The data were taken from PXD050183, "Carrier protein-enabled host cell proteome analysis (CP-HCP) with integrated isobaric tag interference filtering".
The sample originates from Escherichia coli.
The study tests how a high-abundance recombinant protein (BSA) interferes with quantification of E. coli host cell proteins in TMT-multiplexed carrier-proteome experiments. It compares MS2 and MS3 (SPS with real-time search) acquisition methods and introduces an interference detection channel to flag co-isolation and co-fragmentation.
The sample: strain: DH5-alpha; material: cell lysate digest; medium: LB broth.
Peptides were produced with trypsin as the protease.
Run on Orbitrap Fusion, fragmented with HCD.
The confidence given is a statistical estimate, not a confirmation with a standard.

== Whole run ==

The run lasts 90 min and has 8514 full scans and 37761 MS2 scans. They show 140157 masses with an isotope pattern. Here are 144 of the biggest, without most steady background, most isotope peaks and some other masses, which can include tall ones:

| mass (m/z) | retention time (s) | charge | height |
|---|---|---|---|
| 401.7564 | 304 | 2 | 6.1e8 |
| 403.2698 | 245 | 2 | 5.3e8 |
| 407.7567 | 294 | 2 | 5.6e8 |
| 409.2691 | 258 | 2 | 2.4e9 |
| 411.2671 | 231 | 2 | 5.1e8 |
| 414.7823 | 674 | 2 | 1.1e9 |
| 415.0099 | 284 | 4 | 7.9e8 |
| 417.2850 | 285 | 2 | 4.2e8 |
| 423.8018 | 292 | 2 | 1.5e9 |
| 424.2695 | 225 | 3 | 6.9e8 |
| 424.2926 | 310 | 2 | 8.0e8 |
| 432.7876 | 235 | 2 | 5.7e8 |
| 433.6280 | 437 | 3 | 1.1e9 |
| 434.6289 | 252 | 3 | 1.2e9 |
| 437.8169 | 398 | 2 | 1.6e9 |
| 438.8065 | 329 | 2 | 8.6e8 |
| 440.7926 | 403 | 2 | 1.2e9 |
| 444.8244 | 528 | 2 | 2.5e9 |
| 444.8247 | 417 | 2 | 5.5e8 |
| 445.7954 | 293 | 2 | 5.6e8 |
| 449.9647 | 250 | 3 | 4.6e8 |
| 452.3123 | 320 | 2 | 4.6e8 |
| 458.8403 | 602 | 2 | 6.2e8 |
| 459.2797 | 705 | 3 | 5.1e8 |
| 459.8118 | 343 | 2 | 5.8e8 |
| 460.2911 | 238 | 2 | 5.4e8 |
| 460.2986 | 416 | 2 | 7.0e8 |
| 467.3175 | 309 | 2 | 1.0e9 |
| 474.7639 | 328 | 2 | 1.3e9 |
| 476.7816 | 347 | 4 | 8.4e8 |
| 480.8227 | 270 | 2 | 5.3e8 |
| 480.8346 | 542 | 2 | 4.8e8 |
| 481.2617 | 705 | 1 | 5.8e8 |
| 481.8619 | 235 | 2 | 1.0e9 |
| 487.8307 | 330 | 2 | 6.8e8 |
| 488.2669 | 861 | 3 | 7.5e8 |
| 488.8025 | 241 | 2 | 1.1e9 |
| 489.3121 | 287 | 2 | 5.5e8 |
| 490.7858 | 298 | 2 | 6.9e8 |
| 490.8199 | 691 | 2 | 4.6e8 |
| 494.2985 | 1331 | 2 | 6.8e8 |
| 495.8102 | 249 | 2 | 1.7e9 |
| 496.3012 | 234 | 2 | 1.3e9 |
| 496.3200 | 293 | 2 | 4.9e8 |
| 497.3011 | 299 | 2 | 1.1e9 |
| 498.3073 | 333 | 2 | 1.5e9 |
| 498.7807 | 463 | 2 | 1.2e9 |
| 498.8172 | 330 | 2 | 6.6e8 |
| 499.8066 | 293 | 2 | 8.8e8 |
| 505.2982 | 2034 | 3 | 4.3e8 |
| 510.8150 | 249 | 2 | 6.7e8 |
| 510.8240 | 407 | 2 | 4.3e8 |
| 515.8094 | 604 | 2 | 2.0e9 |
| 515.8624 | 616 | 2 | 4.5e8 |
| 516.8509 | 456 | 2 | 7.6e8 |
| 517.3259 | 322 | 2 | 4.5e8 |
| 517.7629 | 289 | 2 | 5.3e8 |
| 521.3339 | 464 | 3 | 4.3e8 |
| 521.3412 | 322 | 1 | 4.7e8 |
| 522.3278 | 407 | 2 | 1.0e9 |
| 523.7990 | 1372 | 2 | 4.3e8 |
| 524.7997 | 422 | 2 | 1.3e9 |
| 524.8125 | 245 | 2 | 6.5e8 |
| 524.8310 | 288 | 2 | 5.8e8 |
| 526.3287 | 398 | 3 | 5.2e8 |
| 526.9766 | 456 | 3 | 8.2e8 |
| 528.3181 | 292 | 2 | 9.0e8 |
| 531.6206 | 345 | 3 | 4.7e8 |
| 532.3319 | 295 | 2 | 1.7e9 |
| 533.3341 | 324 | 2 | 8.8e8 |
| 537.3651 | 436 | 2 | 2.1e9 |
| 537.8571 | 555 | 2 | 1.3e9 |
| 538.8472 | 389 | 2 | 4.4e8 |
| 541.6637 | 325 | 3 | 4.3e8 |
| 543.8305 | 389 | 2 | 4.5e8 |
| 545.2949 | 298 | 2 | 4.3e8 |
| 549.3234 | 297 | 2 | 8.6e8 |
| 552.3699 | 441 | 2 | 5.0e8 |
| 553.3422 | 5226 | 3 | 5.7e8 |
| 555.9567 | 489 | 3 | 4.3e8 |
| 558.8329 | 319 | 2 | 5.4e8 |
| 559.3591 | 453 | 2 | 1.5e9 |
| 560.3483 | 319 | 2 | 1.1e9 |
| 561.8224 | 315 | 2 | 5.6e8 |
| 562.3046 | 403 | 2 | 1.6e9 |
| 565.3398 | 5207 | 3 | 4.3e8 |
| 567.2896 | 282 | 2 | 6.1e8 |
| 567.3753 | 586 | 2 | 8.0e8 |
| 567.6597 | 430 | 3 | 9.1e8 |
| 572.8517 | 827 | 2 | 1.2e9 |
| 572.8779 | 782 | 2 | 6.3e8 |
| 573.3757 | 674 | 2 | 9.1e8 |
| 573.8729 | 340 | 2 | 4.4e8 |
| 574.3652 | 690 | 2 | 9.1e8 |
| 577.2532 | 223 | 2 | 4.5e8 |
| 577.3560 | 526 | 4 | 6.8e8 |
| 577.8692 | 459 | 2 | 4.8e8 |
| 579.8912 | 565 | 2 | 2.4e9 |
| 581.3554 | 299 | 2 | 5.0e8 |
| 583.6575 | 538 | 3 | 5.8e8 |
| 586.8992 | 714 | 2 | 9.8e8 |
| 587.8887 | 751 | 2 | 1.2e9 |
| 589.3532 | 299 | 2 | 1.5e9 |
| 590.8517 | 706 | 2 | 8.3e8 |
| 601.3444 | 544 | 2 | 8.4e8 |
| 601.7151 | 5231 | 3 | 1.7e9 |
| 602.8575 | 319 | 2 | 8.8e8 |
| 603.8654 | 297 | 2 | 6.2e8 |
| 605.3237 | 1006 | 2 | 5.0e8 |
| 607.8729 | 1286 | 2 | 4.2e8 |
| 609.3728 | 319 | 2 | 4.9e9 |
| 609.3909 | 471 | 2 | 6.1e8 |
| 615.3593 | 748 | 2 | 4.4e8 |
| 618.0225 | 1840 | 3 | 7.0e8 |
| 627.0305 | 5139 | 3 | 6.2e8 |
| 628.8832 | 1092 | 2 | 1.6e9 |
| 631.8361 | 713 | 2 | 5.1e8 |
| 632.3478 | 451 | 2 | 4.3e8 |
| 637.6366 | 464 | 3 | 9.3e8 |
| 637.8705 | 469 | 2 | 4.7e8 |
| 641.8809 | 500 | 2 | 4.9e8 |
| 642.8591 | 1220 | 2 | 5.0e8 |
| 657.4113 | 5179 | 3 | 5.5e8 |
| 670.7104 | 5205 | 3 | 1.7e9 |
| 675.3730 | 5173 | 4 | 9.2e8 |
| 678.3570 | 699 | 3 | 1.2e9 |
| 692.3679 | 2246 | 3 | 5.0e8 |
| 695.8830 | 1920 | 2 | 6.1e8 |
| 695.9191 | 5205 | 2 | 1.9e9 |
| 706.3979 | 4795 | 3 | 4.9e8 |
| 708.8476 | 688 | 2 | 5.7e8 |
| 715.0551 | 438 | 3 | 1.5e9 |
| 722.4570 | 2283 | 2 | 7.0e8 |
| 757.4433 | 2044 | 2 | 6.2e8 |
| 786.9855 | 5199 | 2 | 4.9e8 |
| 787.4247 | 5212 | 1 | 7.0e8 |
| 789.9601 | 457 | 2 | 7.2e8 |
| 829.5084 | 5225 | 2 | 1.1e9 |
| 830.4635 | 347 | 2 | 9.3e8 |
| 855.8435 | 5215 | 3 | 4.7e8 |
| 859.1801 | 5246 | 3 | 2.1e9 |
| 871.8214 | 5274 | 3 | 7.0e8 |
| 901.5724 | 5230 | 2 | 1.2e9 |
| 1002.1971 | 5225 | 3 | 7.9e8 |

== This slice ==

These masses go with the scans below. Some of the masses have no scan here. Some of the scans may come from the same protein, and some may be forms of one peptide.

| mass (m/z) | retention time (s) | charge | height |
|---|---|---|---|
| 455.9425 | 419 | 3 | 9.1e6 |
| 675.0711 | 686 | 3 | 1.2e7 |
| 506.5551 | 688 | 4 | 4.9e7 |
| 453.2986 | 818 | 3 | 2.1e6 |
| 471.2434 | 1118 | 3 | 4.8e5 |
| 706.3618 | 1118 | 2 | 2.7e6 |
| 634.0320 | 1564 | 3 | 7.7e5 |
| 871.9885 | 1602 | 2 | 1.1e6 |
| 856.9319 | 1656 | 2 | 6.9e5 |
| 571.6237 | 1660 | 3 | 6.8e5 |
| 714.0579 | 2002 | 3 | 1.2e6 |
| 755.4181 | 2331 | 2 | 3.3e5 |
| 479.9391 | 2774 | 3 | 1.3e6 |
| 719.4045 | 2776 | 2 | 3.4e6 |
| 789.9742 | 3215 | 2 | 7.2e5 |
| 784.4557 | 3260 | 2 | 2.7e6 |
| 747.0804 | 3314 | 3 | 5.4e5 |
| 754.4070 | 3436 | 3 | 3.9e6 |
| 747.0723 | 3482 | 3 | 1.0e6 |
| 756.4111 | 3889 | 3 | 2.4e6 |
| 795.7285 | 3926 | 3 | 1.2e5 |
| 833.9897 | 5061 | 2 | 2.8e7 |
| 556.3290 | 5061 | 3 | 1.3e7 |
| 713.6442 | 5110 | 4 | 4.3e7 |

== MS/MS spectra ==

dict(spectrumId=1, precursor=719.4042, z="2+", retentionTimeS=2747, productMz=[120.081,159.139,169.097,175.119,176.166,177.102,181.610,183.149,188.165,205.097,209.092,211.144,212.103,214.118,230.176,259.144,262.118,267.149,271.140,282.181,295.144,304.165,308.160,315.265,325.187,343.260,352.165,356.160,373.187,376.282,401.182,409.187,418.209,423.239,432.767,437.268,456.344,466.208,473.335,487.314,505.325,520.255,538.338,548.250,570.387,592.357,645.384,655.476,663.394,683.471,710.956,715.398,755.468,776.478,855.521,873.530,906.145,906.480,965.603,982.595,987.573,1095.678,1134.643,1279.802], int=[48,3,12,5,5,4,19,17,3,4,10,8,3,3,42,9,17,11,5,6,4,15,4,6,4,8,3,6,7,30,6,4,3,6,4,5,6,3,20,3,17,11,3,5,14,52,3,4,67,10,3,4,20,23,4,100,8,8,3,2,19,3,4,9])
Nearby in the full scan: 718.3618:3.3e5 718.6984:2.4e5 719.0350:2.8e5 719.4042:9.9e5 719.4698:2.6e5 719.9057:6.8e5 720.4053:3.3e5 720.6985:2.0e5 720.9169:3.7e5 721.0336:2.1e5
Candidate: VGFFNPIASEK[TMT6plex]
Estimated confidence: secure, 99%
Assignments: 376.282 is y1+; 505.325 is y2+; 592.357 is y3+; 663.394 is y4+; 776.478 is y5+; 873.530 is y6+; 437.268 is y6++; 987.573 is y7+; 1134.643 is y8+; 304.165 is b3+; 487.314 is y2-H2O+; 645.384 is y4-H2O+; 855.521 is y6-H2O+; 548.250 is b5-NH3+; 177.102 is int. GF-CO; 183.149 is int. PI-CO; 205.097 is int. GF; 211.144 is int. PI; 212.103 is int. NP; 262.118 is int. FN; 267.149 is int. FF-CO; 282.181 is int. PIA; 295.144 is int. FF; 325.187 is int. NPI; 409.187 is int. FFN; 120.081 is immonium F

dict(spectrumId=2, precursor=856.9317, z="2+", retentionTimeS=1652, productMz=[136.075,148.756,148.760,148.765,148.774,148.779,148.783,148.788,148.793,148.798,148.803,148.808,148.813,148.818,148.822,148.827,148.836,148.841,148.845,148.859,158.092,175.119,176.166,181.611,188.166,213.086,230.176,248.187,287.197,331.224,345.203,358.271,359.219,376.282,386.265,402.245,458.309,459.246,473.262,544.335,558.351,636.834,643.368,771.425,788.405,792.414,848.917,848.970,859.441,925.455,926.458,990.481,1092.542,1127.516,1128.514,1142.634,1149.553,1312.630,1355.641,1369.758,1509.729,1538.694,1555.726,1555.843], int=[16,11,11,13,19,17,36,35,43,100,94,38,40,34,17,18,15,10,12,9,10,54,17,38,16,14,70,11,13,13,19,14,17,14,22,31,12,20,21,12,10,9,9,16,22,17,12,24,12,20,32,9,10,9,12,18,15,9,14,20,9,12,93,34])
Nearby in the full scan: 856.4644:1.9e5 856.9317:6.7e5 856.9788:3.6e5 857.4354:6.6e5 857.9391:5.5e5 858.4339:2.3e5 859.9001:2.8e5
Candidate: [TMT6plex]-ENISDAMTGLYNR
Estimated confidence: probable, 90%
Assignments: 175.119 is y1+; 925.455 is y8+; 1127.516 is y10+; 359.219 is b1+; 473.262 is b2+; 788.405 is b5+; 859.441 is b6+; 990.481 is b7+; 158.092 is y1-NH3+; 331.224 is a1+; 558.351 is a3+; 136.075 is immonium Y; 1128.514 is y10+ M+1

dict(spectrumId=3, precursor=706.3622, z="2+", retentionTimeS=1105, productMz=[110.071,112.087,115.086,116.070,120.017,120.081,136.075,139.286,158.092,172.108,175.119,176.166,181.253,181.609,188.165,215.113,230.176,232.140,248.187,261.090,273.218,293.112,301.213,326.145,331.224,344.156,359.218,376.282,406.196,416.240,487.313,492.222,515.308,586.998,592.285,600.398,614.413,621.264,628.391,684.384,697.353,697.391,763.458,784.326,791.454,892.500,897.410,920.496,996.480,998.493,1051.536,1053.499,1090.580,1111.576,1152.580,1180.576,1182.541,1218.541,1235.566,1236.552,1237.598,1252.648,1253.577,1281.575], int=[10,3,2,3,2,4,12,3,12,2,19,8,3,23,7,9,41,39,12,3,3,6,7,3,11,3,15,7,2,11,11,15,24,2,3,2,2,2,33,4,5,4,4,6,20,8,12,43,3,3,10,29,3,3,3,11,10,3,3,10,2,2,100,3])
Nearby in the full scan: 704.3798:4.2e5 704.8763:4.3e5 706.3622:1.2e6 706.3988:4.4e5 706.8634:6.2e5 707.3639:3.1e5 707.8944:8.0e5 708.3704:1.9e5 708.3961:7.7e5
Candidate: [TMT6plex]-EGVLYEMEGR
Estimated confidence: secure, 99%
Assignments: 175.119 is y1+; 232.140 is y2+; 492.222 is y4+; 621.264 is y5+; 784.326 is y6+; 897.410 is y7+; 996.480 is y8+; 1053.499 is y9+; 359.218 is b1+; 416.240 is b2+; 515.308 is b3+; 628.391 is b4+; 791.454 is b5+; 920.496 is b6+; 1051.536 is b7+; 1180.576 is b8+; 1237.598 is b9+; 158.092 is y1-NH3+; 215.113 is y2-NH3+; 344.156 is y3-NH3+; 331.224 is a1+; 487.313 is a3+; 763.458 is a5+; 892.500 is a6+; 1152.580 is a8+; 697.353 is parent-H2O++; 261.090 is int. EM; 293.112 is int. YE; 406.196 is int. LYE; 112.087 is immonium R-NH3; 136.075 is immonium Y

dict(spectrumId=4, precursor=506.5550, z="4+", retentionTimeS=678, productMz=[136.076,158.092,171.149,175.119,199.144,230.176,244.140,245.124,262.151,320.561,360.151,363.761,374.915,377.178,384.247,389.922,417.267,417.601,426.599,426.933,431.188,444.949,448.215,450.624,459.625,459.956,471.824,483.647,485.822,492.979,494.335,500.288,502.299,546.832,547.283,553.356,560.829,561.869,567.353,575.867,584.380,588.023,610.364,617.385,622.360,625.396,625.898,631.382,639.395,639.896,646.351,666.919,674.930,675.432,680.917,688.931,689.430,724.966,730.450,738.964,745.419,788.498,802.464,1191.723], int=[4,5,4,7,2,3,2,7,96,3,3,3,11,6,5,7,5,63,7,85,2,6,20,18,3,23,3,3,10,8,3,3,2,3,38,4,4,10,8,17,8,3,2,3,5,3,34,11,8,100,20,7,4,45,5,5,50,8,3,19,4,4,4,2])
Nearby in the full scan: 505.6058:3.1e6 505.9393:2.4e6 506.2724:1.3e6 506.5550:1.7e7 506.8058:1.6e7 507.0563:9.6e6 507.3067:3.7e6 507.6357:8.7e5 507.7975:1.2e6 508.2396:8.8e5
Candidate: [TMT6plex]-K[TMT6plex]RPFYQVVVADSR
Estimated confidence: secure, 99%
Assignments: 175.119 is y1+; 262.151 is y2+; 377.178 is y3+; 448.215 is y4+; 547.283 is y5+; 646.351 is y6+; 745.419 is y7+; 494.335 is b4++; 575.867 is b5++; 384.247 is b5+++; 639.896 is b6++; 426.933 is b6+++; 689.430 is b7++; 459.956 is b7+++; 738.964 is b8++; 492.979 is b8+++; 788.498 is b9++; 588.023 is b11+++; 158.092 is y1-NH3+; 244.140 is y2-H2O+; 245.124 is y2-NH3+; 360.151 is y3-NH3+; 431.188 is y4-NH3+; 363.761 is b2-NH3++; 485.822 is b4-NH3++; 567.353 is b5-NH3++; 631.382 is b6-NH3++; 680.917 is b7-NH3++; 730.450 is b8-NH3++; 502.299 is parent-NH3++++; 171.149 is int. VV-CO; 199.144 is int. VV; 136.076 is immonium Y

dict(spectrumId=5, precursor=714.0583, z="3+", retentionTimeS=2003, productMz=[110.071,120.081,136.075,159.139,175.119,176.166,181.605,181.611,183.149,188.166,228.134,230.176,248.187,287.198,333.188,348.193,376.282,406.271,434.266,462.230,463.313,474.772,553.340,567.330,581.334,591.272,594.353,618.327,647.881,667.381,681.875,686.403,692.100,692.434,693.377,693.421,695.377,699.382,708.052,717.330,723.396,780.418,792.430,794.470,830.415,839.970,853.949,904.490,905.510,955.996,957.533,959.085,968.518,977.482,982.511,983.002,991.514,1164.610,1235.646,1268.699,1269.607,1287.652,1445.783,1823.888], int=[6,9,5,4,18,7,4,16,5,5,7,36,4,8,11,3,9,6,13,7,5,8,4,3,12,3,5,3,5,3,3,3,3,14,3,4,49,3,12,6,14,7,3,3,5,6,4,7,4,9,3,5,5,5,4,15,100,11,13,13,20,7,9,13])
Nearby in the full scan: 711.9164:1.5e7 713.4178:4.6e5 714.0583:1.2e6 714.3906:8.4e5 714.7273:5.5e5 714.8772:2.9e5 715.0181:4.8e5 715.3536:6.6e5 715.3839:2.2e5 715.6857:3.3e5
Candidate: [TMT6plex]-GFFNPIASEK[TMT6plex]EEGTR
Estimated confidence: secure, 99%
Assignments: 175.119 is y1+; 333.188 is y3+; 462.230 is y4+; 591.272 is y5+; 474.772 is y6++; 1164.610 is y8+; 1235.646 is y9+; 618.327 is y9++; 1445.783 is y11+; 723.396 is y11++; 780.418 is y12++; 853.949 is y13++; 434.266 is b2+; 581.334 is b3+; 695.377 is b4+; 792.430 is b5+; 905.510 is b6+; 839.970 is b11++; 904.490 is b12++; 406.271 is a2+; 553.340 is a3+; 667.381 is a4+; 708.052 is parent-H2O+++; 120.081 is immonium F

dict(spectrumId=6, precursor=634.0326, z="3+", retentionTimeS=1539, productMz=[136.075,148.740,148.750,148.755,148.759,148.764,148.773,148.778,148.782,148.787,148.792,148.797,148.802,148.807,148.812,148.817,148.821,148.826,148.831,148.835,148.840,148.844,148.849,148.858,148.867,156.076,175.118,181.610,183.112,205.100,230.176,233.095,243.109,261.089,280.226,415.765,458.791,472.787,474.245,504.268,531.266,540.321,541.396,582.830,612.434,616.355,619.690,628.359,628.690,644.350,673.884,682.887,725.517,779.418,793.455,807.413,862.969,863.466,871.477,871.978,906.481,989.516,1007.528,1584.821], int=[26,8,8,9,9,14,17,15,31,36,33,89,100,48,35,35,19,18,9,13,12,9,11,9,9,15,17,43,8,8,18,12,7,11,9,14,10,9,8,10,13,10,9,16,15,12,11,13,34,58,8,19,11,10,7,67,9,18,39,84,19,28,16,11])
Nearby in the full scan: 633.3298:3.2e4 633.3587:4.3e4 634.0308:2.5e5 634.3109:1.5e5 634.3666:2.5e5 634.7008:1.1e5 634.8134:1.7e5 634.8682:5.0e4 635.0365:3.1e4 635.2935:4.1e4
Candidate: [TMT6plex]-K[TMT6plex]ENNYGLSITFR
Estimated confidence: probable, 90%
Assignments: 175.118 is y1+; 793.455 is y7+; 415.765 is b3++; 472.787 is b4++; 582.830 is b6++; 682.887 is b8++; 863.466 is b11++; 673.884 is b8-H2O++; 628.359 is parent-NH3+++; 136.075 is immonium Y

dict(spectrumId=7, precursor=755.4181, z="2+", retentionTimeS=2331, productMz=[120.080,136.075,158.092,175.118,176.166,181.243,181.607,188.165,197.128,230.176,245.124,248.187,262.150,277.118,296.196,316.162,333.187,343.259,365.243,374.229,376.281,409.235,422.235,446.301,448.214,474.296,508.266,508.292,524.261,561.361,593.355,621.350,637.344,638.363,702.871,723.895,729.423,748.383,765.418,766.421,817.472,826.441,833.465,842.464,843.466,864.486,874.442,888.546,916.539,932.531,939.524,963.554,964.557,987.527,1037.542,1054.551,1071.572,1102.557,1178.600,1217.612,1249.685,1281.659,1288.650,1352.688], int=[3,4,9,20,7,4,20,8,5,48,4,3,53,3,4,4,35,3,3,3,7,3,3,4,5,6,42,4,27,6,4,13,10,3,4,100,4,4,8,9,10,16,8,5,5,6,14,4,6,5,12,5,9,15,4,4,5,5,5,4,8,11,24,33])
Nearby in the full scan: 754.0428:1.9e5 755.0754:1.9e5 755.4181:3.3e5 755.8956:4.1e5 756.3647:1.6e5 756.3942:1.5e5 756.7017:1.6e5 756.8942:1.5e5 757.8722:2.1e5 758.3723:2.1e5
Against scan 4, the neutral mass is about 513.37 Da lighter. Shared peaks include that scan's y1+, y2+ and y4+.
Candidate: [TMT6plex]-PFYQVVVADSR
Estimated confidence: probable, 95%
Assignments: 175.118 is y1+; 262.150 is y2+; 448.214 is y4+; 474.296 is b2+; 637.344 is b3+; 765.418 is b4+; 864.486 is b5+; 963.554 is b6+; 158.092 is y1-NH3+; 245.124 is y2-NH3+; 748.383 is b4-NH3+; 446.301 is a2+; 120.080 is immonium F; 136.075 is immonium Y

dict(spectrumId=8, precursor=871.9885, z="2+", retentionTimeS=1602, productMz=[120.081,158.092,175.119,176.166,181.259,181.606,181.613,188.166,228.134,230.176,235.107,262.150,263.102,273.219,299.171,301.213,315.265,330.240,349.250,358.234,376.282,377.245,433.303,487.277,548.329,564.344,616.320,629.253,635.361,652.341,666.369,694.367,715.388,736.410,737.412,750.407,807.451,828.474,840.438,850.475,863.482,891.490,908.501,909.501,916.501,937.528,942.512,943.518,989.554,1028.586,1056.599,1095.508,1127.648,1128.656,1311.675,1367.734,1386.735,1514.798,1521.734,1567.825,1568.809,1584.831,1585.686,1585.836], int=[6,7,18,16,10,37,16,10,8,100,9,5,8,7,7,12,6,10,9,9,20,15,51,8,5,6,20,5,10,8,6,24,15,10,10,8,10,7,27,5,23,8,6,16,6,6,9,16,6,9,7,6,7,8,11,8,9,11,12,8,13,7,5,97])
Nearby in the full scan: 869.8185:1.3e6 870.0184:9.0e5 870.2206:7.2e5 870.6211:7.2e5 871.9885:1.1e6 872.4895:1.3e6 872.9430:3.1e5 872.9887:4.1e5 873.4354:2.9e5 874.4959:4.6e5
Candidate: [TMT6plex]-QEEVINIANIQSR
Estimated confidence: secure, 99%
Assignments: 175.119 is y1+; 262.150 is y2+; 1028.586 is y9+; 1127.648 is y10+; 564.344 is y10++; 358.234 is b1+; 487.277 is b2+; 616.320 is b3+; 715.388 is b4+; 828.474 is b5+; 942.512 is b6+; 158.092 is y1-NH3+; 1367.734 is y12-H2O+; 330.240 is a1+; 863.482 is parent-NH3++; 1128.656 is y10+ M+1

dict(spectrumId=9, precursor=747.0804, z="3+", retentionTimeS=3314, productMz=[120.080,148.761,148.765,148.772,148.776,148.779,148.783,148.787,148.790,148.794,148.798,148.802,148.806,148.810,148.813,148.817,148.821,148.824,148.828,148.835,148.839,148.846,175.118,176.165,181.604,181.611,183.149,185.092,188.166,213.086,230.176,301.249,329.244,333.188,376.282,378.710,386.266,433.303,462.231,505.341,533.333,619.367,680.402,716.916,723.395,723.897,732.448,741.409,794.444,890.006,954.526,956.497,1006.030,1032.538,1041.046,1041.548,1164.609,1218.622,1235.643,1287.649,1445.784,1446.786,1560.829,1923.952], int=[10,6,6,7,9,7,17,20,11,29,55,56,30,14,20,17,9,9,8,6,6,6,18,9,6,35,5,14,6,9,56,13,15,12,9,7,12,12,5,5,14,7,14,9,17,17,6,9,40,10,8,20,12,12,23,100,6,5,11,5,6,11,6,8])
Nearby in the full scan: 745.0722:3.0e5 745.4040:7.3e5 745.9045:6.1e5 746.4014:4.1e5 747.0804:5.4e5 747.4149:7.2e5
Compared with scan 5, this peptide measures about 99.07 Da heavier. Shared peaks include scan 5's y1+, y3+, y4+, y8+, y9+, y11+ and y11++. Shifted by that mass: that scan's b2+ to 533.333 (b3+ here), b3+ to 680.402 (b4+ here), b4+ to 794.444 (b5+ here).
Candidate: [TMT6plex]-VGFFNPIASEK[TMT6plex]EEGTR
Estimated confidence: secure, 99%
Assignments: 175.118 is y1+; 333.188 is y3+; 462.231 is y4+; 1164.609 is y8+; 1235.643 is y9+; 1445.784 is y11+; 723.395 is y11++; 329.244 is b1+; 386.266 is b2+; 533.333 is b3+; 680.402 is b4+; 794.444 is b5+; 1218.622 is y9-NH3+; 301.249 is a1+; 505.341 is a3+; 741.409 is parent-NH3+++; 120.080 is immonium F; 723.897 is y11++ M+1; 1446.786 is y11+ M+1

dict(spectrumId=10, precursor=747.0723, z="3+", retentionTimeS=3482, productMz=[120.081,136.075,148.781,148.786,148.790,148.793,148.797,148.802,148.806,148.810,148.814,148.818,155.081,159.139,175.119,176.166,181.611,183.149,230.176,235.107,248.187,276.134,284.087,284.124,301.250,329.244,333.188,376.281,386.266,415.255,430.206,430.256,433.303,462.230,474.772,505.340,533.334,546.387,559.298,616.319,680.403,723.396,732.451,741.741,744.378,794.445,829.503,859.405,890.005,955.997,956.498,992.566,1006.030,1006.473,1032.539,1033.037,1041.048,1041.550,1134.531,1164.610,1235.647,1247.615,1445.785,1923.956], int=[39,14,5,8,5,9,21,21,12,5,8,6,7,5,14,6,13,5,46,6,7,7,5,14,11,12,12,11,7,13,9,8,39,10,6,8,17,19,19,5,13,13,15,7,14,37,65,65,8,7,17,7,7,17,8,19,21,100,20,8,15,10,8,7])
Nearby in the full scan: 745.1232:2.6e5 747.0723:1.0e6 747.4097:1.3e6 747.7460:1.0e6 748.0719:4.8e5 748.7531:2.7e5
The same precursor as scan 9, but 3 min later. Shared peaks include that scan's b5+, y1+, y3+, y4+, y8+, y9+, y11+ and y11++.
Candidate: [TMT6plex]-VGFFNPIASEK[TMT6plex]EEGTR
Estimated confidence: probable, 90%
Assignments: 175.119 is y1+; 333.188 is y3+; 462.230 is y4+; 474.772 is y6++; 1164.610 is y8+; 1235.647 is y9+; 1445.785 is y11+; 723.396 is y11++; 955.997 is y15++; 329.244 is b1+; 386.266 is b2+; 533.334 is b3+; 680.403 is b4+; 794.445 is b5+; 1033.037 is b15++; 301.250 is a1+; 505.340 is a3+; 120.081 is immonium F
Probable co-eluting peptide: [TMT6plex]-EAEGQDFQLYPGELGK[TMT6plex], 3+, precursor 747.06. Ions: 546.387 is y3+; 559.298 is b3+; 616.319 is b4+; 732.451 is y5+; 744.378 is b5+; 829.503 is y6+; 859.405 is b6+; 992.566 is y7+; 1006.473 is b7+; 1134.531 is b8+; 1247.615 is b9+

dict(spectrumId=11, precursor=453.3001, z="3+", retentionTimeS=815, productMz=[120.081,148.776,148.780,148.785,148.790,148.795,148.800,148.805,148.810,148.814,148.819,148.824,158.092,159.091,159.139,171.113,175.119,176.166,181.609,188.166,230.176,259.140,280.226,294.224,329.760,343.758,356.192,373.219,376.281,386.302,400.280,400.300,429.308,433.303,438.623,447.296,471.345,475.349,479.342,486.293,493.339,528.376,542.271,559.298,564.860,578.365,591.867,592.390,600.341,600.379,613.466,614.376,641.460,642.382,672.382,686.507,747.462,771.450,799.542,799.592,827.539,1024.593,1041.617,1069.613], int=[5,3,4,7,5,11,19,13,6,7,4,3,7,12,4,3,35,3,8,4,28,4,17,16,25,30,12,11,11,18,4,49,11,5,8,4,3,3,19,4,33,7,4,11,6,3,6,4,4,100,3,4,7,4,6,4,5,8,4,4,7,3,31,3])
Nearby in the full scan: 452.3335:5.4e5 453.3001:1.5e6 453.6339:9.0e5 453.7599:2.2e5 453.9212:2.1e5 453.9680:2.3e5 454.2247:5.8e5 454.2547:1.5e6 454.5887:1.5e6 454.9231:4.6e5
Candidate: [TMT6plex]-K[TMT6plex]VIWPTR
Estimated confidence: probable, 95%
Assignments: 175.119 is y1+; 373.219 is y3+; 559.298 is y4+; 672.382 is y5+; 771.450 is y6+; 294.224 is b1++; 686.507 is b2+; 343.758 is b2++; 799.592 is b3+; 400.300 is b3++; 493.339 is b4++; 592.390 is b6++; 158.092 is y1-NH3+; 259.140 is y2-NH3+; 356.192 is y3-NH3+; 542.271 is y4-NH3+; 447.296 is parent-H2O+++; 159.091 is immonium W

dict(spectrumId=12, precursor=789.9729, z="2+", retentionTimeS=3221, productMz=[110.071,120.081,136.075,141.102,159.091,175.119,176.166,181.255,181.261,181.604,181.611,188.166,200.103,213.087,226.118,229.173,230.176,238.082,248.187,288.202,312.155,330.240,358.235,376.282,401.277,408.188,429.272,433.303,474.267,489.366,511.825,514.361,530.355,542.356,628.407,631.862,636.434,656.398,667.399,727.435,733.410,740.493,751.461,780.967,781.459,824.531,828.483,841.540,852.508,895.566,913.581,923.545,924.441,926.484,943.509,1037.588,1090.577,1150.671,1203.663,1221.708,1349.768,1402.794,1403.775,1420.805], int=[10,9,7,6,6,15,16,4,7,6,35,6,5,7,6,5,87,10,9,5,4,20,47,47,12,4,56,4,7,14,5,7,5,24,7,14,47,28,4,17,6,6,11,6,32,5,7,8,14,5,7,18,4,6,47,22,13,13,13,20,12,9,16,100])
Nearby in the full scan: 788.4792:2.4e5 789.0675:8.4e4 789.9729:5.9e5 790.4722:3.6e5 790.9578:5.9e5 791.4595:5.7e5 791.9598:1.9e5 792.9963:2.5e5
Candidate: [TMT6plex]-QALNATDFLK[TMT6plex]
Estimated confidence: secure, 99%
Assignments: 376.282 is y1+; 489.366 is y2+; 636.434 is y3+; 751.461 is y4+; 852.508 is y5+; 923.545 is y6+; 1037.588 is y7+; 1150.671 is y8+; 1221.708 is y9+; 358.235 is b1+; 429.272 is b2+; 542.356 is b3+; 656.398 is b4+; 727.435 is b5+; 828.483 is b6+; 943.509 is b7+; 1090.577 is b8+; 1203.663 is b9+; 926.484 is b7-NH3+; 330.240 is a1+; 401.277 is a2+; 514.361 is a3+; 628.407 is a4+; 780.967 is parent-H2O++; 781.459 is parent-NH3++; 120.081 is immonium F

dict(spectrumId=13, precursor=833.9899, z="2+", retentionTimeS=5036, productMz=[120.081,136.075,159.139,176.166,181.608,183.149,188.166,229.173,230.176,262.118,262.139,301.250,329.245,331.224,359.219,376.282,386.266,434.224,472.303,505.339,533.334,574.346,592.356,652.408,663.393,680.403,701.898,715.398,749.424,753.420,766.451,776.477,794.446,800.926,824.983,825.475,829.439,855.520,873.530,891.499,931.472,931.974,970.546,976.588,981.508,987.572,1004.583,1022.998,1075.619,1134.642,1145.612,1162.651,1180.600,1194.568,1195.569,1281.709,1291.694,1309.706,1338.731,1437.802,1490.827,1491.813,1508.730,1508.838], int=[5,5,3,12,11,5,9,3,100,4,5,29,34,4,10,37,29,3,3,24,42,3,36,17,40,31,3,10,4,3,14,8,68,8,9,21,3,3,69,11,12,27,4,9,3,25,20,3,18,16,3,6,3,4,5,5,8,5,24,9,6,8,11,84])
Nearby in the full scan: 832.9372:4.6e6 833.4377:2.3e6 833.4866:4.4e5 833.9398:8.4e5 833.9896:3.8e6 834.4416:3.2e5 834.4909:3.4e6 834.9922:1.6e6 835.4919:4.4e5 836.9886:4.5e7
Against scan 1, the neutral mass is about 229.17 Da heavier. The peaks in common include that scan's y1+, y3+, y4+, y5+, y6+, y7+ and y8+. Moved by the same mass: scan 1's b3+ to 533.334.
Candidate: [TMT6plex]-VGFFNPIASEK[TMT6plex]
Estimated confidence: secure, 99%
Assignments: 376.282 is y1+; 592.356 is y3+; 663.393 is y4+; 776.477 is y5+; 873.530 is y6+; 987.572 is y7+; 1134.642 is y8+; 1281.709 is y9+; 1338.731 is y10+; 329.245 is b1+; 386.266 is b2+; 533.334 is b3+; 680.403 is b4+; 794.446 is b5+; 891.499 is b6+; 1004.583 is b7+; 1075.619 is b8+; 1162.651 is b9+; 1291.694 is b10+; 574.346 is y3-H2O+; 855.520 is y6-H2O+; 970.546 is y7-NH3+; 1145.612 is b9-NH3+; 301.250 is a1+; 505.339 is a3+; 652.408 is a4+; 766.451 is a5+; 976.588 is a7+; 824.983 is parent-H2O++; 825.475 is parent-NH3++; 262.118 is int. FN; 120.081 is immonium F

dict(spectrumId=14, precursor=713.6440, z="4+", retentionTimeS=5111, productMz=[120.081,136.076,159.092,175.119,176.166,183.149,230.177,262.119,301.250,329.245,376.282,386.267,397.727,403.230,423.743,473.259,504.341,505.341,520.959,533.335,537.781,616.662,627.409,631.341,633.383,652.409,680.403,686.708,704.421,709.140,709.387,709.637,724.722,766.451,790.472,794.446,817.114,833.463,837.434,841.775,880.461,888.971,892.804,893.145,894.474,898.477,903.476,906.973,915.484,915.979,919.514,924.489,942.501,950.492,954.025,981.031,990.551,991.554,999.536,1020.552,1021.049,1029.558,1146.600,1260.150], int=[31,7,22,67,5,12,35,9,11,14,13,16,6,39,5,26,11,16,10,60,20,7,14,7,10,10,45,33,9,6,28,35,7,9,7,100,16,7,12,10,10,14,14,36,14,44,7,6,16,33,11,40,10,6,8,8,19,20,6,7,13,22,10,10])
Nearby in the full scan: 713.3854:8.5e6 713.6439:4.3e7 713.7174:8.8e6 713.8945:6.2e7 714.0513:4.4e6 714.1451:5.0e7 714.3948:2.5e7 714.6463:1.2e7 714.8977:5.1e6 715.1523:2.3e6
Relative to scan 9, this peptide measures about 612.33 Da heavier. Recurring here: that scan's b1+, b2+, b3+, b4+, b5+ and y1+. Shifted by that mass, divided by the ion's charge: scan 9's y11++ to 1029.558 (y16++ here).
Candidate: [TMT6plex]-VGFFNPIASEK[TMT6plex]EEGTRLDLDR
Estimated confidence: secure, 99%
Assignments: 175.119 is y1+; 403.230 is y3+; 631.341 is y5+; 473.259 is y8++; 537.781 is y9++; 520.959 is y11+++; 888.971 is y13++; 924.489 is y14++; 616.662 is y14+++; 981.031 is y15++; 1029.558 is y16++; 686.708 is y16+++; 724.722 is y17+++; 841.775 is y20+++; 329.245 is b1+; 386.267 is b2+; 533.335 is b3+; 680.403 is b4+; 794.446 is b5+; 954.025 is b13++; 817.114 is b18+++; 893.145 is b20+++; 880.461 is y13-NH3++; 915.484 is y14-H2O++; 915.979 is y14-NH3++; 1020.552 is y16-H2O++; 1021.049 is y16-NH3++; 505.341 is a3+; 652.409 is a4+; 766.451 is a5+; 709.140 is parent-H2O++++; 709.387 is parent-NH3++++; 262.119 is int. FN; 120.081 is immonium F; 709.637 is parent-NH3++++ M+1

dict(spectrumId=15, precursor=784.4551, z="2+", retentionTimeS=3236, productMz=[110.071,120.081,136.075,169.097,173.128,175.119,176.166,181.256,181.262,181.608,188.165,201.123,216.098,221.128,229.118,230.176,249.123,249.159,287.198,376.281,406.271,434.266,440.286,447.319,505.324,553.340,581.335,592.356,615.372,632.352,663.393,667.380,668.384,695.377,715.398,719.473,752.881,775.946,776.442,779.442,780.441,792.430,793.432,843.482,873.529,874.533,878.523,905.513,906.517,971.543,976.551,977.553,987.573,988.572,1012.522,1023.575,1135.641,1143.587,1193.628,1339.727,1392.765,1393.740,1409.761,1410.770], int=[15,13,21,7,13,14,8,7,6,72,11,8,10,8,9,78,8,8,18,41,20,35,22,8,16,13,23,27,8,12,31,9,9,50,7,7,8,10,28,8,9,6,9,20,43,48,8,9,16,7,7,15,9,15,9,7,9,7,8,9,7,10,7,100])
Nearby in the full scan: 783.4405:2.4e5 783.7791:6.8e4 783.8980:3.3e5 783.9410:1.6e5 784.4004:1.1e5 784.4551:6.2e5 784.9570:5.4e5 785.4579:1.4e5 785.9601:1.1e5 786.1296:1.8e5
Against scan 13, the neutral mass is about 99.07 Da lighter. Recurring here: scan 13's y1+, y3+, y4+, y6+ and y7+. Shifted by that mass: scan 13's b2+ to 287.198 (b1+ here), b3+ to 434.266 (b2+ here), b4+ to 581.335 (b3+ here), b5+ to 695.377 (b4+ here), b6+ to 792.430 (b5+ here).
Candidate: [TMT6plex]-GFFNPIASEK[TMT6plex]
Estimated confidence: secure, 99%
Assignments: 376.281 is y1+; 505.324 is y2+; 592.356 is y3+; 663.393 is y4+; 873.529 is y6+; 987.573 is y7+; 287.198 is b1+; 434.266 is b2+; 581.335 is b3+; 695.377 is b4+; 792.430 is b5+; 905.513 is b6+; 976.551 is b7+; 632.352 is y9-H2O++; 406.271 is a2+; 553.340 is a3+; 667.380 is a4+; 775.946 is parent-NH3++; 120.081 is immonium F; 874.533 is y6+ M+1

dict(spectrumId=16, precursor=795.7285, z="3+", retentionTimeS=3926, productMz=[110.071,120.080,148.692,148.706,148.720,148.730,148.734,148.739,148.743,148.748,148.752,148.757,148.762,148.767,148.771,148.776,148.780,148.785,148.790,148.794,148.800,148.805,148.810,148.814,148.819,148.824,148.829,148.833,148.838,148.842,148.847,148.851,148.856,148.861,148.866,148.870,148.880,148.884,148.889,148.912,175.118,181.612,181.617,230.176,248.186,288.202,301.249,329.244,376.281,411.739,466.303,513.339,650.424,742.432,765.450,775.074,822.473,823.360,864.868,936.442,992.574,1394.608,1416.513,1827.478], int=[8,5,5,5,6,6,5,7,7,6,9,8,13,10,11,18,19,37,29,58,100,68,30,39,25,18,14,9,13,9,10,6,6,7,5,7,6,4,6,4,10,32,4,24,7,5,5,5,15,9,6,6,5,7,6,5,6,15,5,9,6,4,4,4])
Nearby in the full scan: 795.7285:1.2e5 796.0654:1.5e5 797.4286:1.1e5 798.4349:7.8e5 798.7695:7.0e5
Candidate: [TMT6plex]-VHLADGLGPDNMLSEEAMTR
Estimated confidence: probable, 90%
Assignments: 175.118 is y1+; 823.360 is y7+; 936.442 is y8+; 329.244 is b1+; 466.303 is b2+; 650.424 is b4+; 765.450 is b5+; 822.473 is b6+; 411.739 is b6++; 992.574 is b8+; 301.249 is a1+; 110.071 is immonium H

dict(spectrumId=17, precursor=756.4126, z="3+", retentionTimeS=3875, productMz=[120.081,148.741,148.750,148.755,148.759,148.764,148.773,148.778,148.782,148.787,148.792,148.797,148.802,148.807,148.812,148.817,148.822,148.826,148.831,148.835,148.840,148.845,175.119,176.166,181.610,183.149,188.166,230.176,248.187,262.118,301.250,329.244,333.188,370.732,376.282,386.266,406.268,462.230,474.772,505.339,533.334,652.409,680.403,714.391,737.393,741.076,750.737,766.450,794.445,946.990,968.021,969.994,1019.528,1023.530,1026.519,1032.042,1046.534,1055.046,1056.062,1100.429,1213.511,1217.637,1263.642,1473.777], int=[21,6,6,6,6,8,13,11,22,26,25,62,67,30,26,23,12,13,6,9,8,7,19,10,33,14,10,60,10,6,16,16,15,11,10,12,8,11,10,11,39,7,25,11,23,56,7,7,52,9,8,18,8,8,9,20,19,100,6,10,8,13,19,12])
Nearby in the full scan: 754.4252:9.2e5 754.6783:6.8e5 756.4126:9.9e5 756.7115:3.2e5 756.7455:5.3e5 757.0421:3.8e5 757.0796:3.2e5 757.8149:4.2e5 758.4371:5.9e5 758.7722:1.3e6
Compared with scan 9, the neutral mass is about 28.00 Da heavier. The peaks in common include that scan's b1+, b2+, b3+, b4+, b5+, y1+, y3+ and y4+. Shifted by that mass, divided by the ion's charge: that scan's y9+ to 1263.642, y11+ to 1473.777, y11++ to 737.393.
Candidate: [TMT6plex]-VGFFNPIAS[Formyl]EK[TMT6plex]EEGTR
Estimated confidence: probable, 85%
Assignments: 175.119 is y1+; 333.188 is y3+; 462.230 is y4+; 474.772 is y6++; 1263.642 is y9+; 1473.777 is y11+; 737.393 is y11++; 969.994 is y15++; 329.244 is b1+; 386.266 is b2+; 533.334 is b3+; 680.403 is b4+; 794.445 is b5+; 968.021 is b13++; 301.250 is a1+; 505.339 is a3+; 652.409 is a4+; 766.450 is a5+; 750.737 is parent-NH3+++; 120.081 is immonium F

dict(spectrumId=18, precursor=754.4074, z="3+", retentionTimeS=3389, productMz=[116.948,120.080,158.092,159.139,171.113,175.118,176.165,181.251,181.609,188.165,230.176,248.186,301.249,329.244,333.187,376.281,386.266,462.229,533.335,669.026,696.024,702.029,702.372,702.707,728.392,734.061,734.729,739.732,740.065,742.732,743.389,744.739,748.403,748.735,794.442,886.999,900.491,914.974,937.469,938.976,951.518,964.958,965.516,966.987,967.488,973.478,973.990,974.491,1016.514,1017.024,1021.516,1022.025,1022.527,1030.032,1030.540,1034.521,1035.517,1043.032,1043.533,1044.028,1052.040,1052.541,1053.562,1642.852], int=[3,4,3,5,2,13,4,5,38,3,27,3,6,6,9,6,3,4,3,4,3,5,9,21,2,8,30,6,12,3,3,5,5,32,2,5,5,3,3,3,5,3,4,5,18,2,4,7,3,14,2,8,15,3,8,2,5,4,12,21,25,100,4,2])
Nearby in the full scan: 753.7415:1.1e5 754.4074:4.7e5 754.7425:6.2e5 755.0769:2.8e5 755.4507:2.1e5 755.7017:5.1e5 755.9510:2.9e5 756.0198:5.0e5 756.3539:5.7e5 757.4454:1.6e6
Candidate: [TMT6plex]-VGFFNPIASEK[TMT6plex]EEGTR with a sodium ion in place of a proton (+21.982 Da); the site is not settled
Estimated confidence: uncertain, 40%
Assignments: 175.118 is y1+; 333.187 is y3+; 462.229 is y4+; 966.987 is y15++; 329.244 is b1+; 386.266 is b2+; 533.335 is b3+; 794.442 is b5+; 900.491 is b12++; 1044.028 is b15++; 158.092 is y1-NH3+; 1035.517 is b15-NH3++; 301.249 is a1+; 748.403 is parent-H2O+++; 748.735 is parent-NH3+++; 120.080 is immonium F

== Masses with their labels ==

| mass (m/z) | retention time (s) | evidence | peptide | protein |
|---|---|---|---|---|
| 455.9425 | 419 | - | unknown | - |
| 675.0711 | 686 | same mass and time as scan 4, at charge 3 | [TMT6plex]-K[TMT6plex]RPFYQVVVADSR | rpsP |
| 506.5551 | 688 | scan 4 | [TMT6plex]-K[TMT6plex]RPFYQVVVADSR | rpsP |
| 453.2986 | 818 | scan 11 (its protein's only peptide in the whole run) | [TMT6plex]-K[TMT6plex]VIWPTR | secE (rests on one peptide) |
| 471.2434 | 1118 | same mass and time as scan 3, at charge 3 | [TMT6plex]-EGVLYEMEGR | ppx |
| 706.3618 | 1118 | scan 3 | [TMT6plex]-EGVLYEMEGR | ppx |
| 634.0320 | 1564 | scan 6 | [TMT6plex]-K[TMT6plex]ENNYGLSITFR | secD |
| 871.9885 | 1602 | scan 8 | [TMT6plex]-QEEVINIANIQSR | secD |
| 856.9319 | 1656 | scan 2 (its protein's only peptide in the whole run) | [TMT6plex]-ENISDAMTGLYNR | dgcJ (rests on one peptide) |
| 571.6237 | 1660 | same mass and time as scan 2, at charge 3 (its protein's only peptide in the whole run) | [TMT6plex]-ENISDAMTGLYNR | dgcJ (rests on one peptide) |
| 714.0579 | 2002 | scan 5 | [TMT6plex]-GFFNPIASEK[TMT6plex]EEGTR | rpsP |
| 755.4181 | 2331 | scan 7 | [TMT6plex]-PFYQVVVADSR | rpsP |
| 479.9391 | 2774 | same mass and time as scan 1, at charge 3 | VGFFNPIASEK[TMT6plex] | rpsP |
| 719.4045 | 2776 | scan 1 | VGFFNPIASEK[TMT6plex] | rpsP |
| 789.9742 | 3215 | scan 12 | [TMT6plex]-QALNATDFLK[TMT6plex] | ppx |
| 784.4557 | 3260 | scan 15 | [TMT6plex]-GFFNPIASEK[TMT6plex] | rpsP |
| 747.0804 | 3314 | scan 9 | [TMT6plex]-VGFFNPIASEK[TMT6plex]EEGTR | rpsP |
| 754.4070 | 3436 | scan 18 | [TMT6plex]-VGFFNPIASEK[TMT6plex]EEGTR, carrying a sodium ion in place of a proton (+21.982 Da) at an undetermined site (only a guess) | rpsP, if the peptide is right |
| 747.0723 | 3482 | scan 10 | [TMT6plex]-VGFFNPIASEK[TMT6plex]EEGTR | rpsP |
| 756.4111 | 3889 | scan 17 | [TMT6plex]-VGFFNPIAS[Formyl]EK[TMT6plex]EEGTR | rpsP |
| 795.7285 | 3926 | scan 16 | [TMT6plex]-VHLADGLGPDNMLSEEAMTR | ppx |
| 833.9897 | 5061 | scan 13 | [TMT6plex]-VGFFNPIASEK[TMT6plex] | rpsP |
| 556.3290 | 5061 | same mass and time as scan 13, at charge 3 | [TMT6plex]-VGFFNPIASEK[TMT6plex] | rpsP |
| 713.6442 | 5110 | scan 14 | [TMT6plex]-VGFFNPIASEK[TMT6plex]EEGTRLDLDR | rpsP |

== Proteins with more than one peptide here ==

- Scans 1, 4, 5, 7, 9, 10, 13, 14, 15 and 17: 7 peptides of Small ribosomal subunit protein bS16 (rpsP, P0A7T5). These scans cover residues 13-25 and 36-56 of its 82 residues. Scan 18 may belong here too.
- Scans 3, 12 and 16: 3 peptides of Exopolyphosphatase (ppx, P0AFL8). These scans cover residues 45-64, 94-103 and 299-308 of its 513 residues.
- Scans 6 and 8: 2 peptides of Protein translocase subunit SecD (secD, P0AG91). These scans cover residues 170-181 and 389-401 of its 615 residues.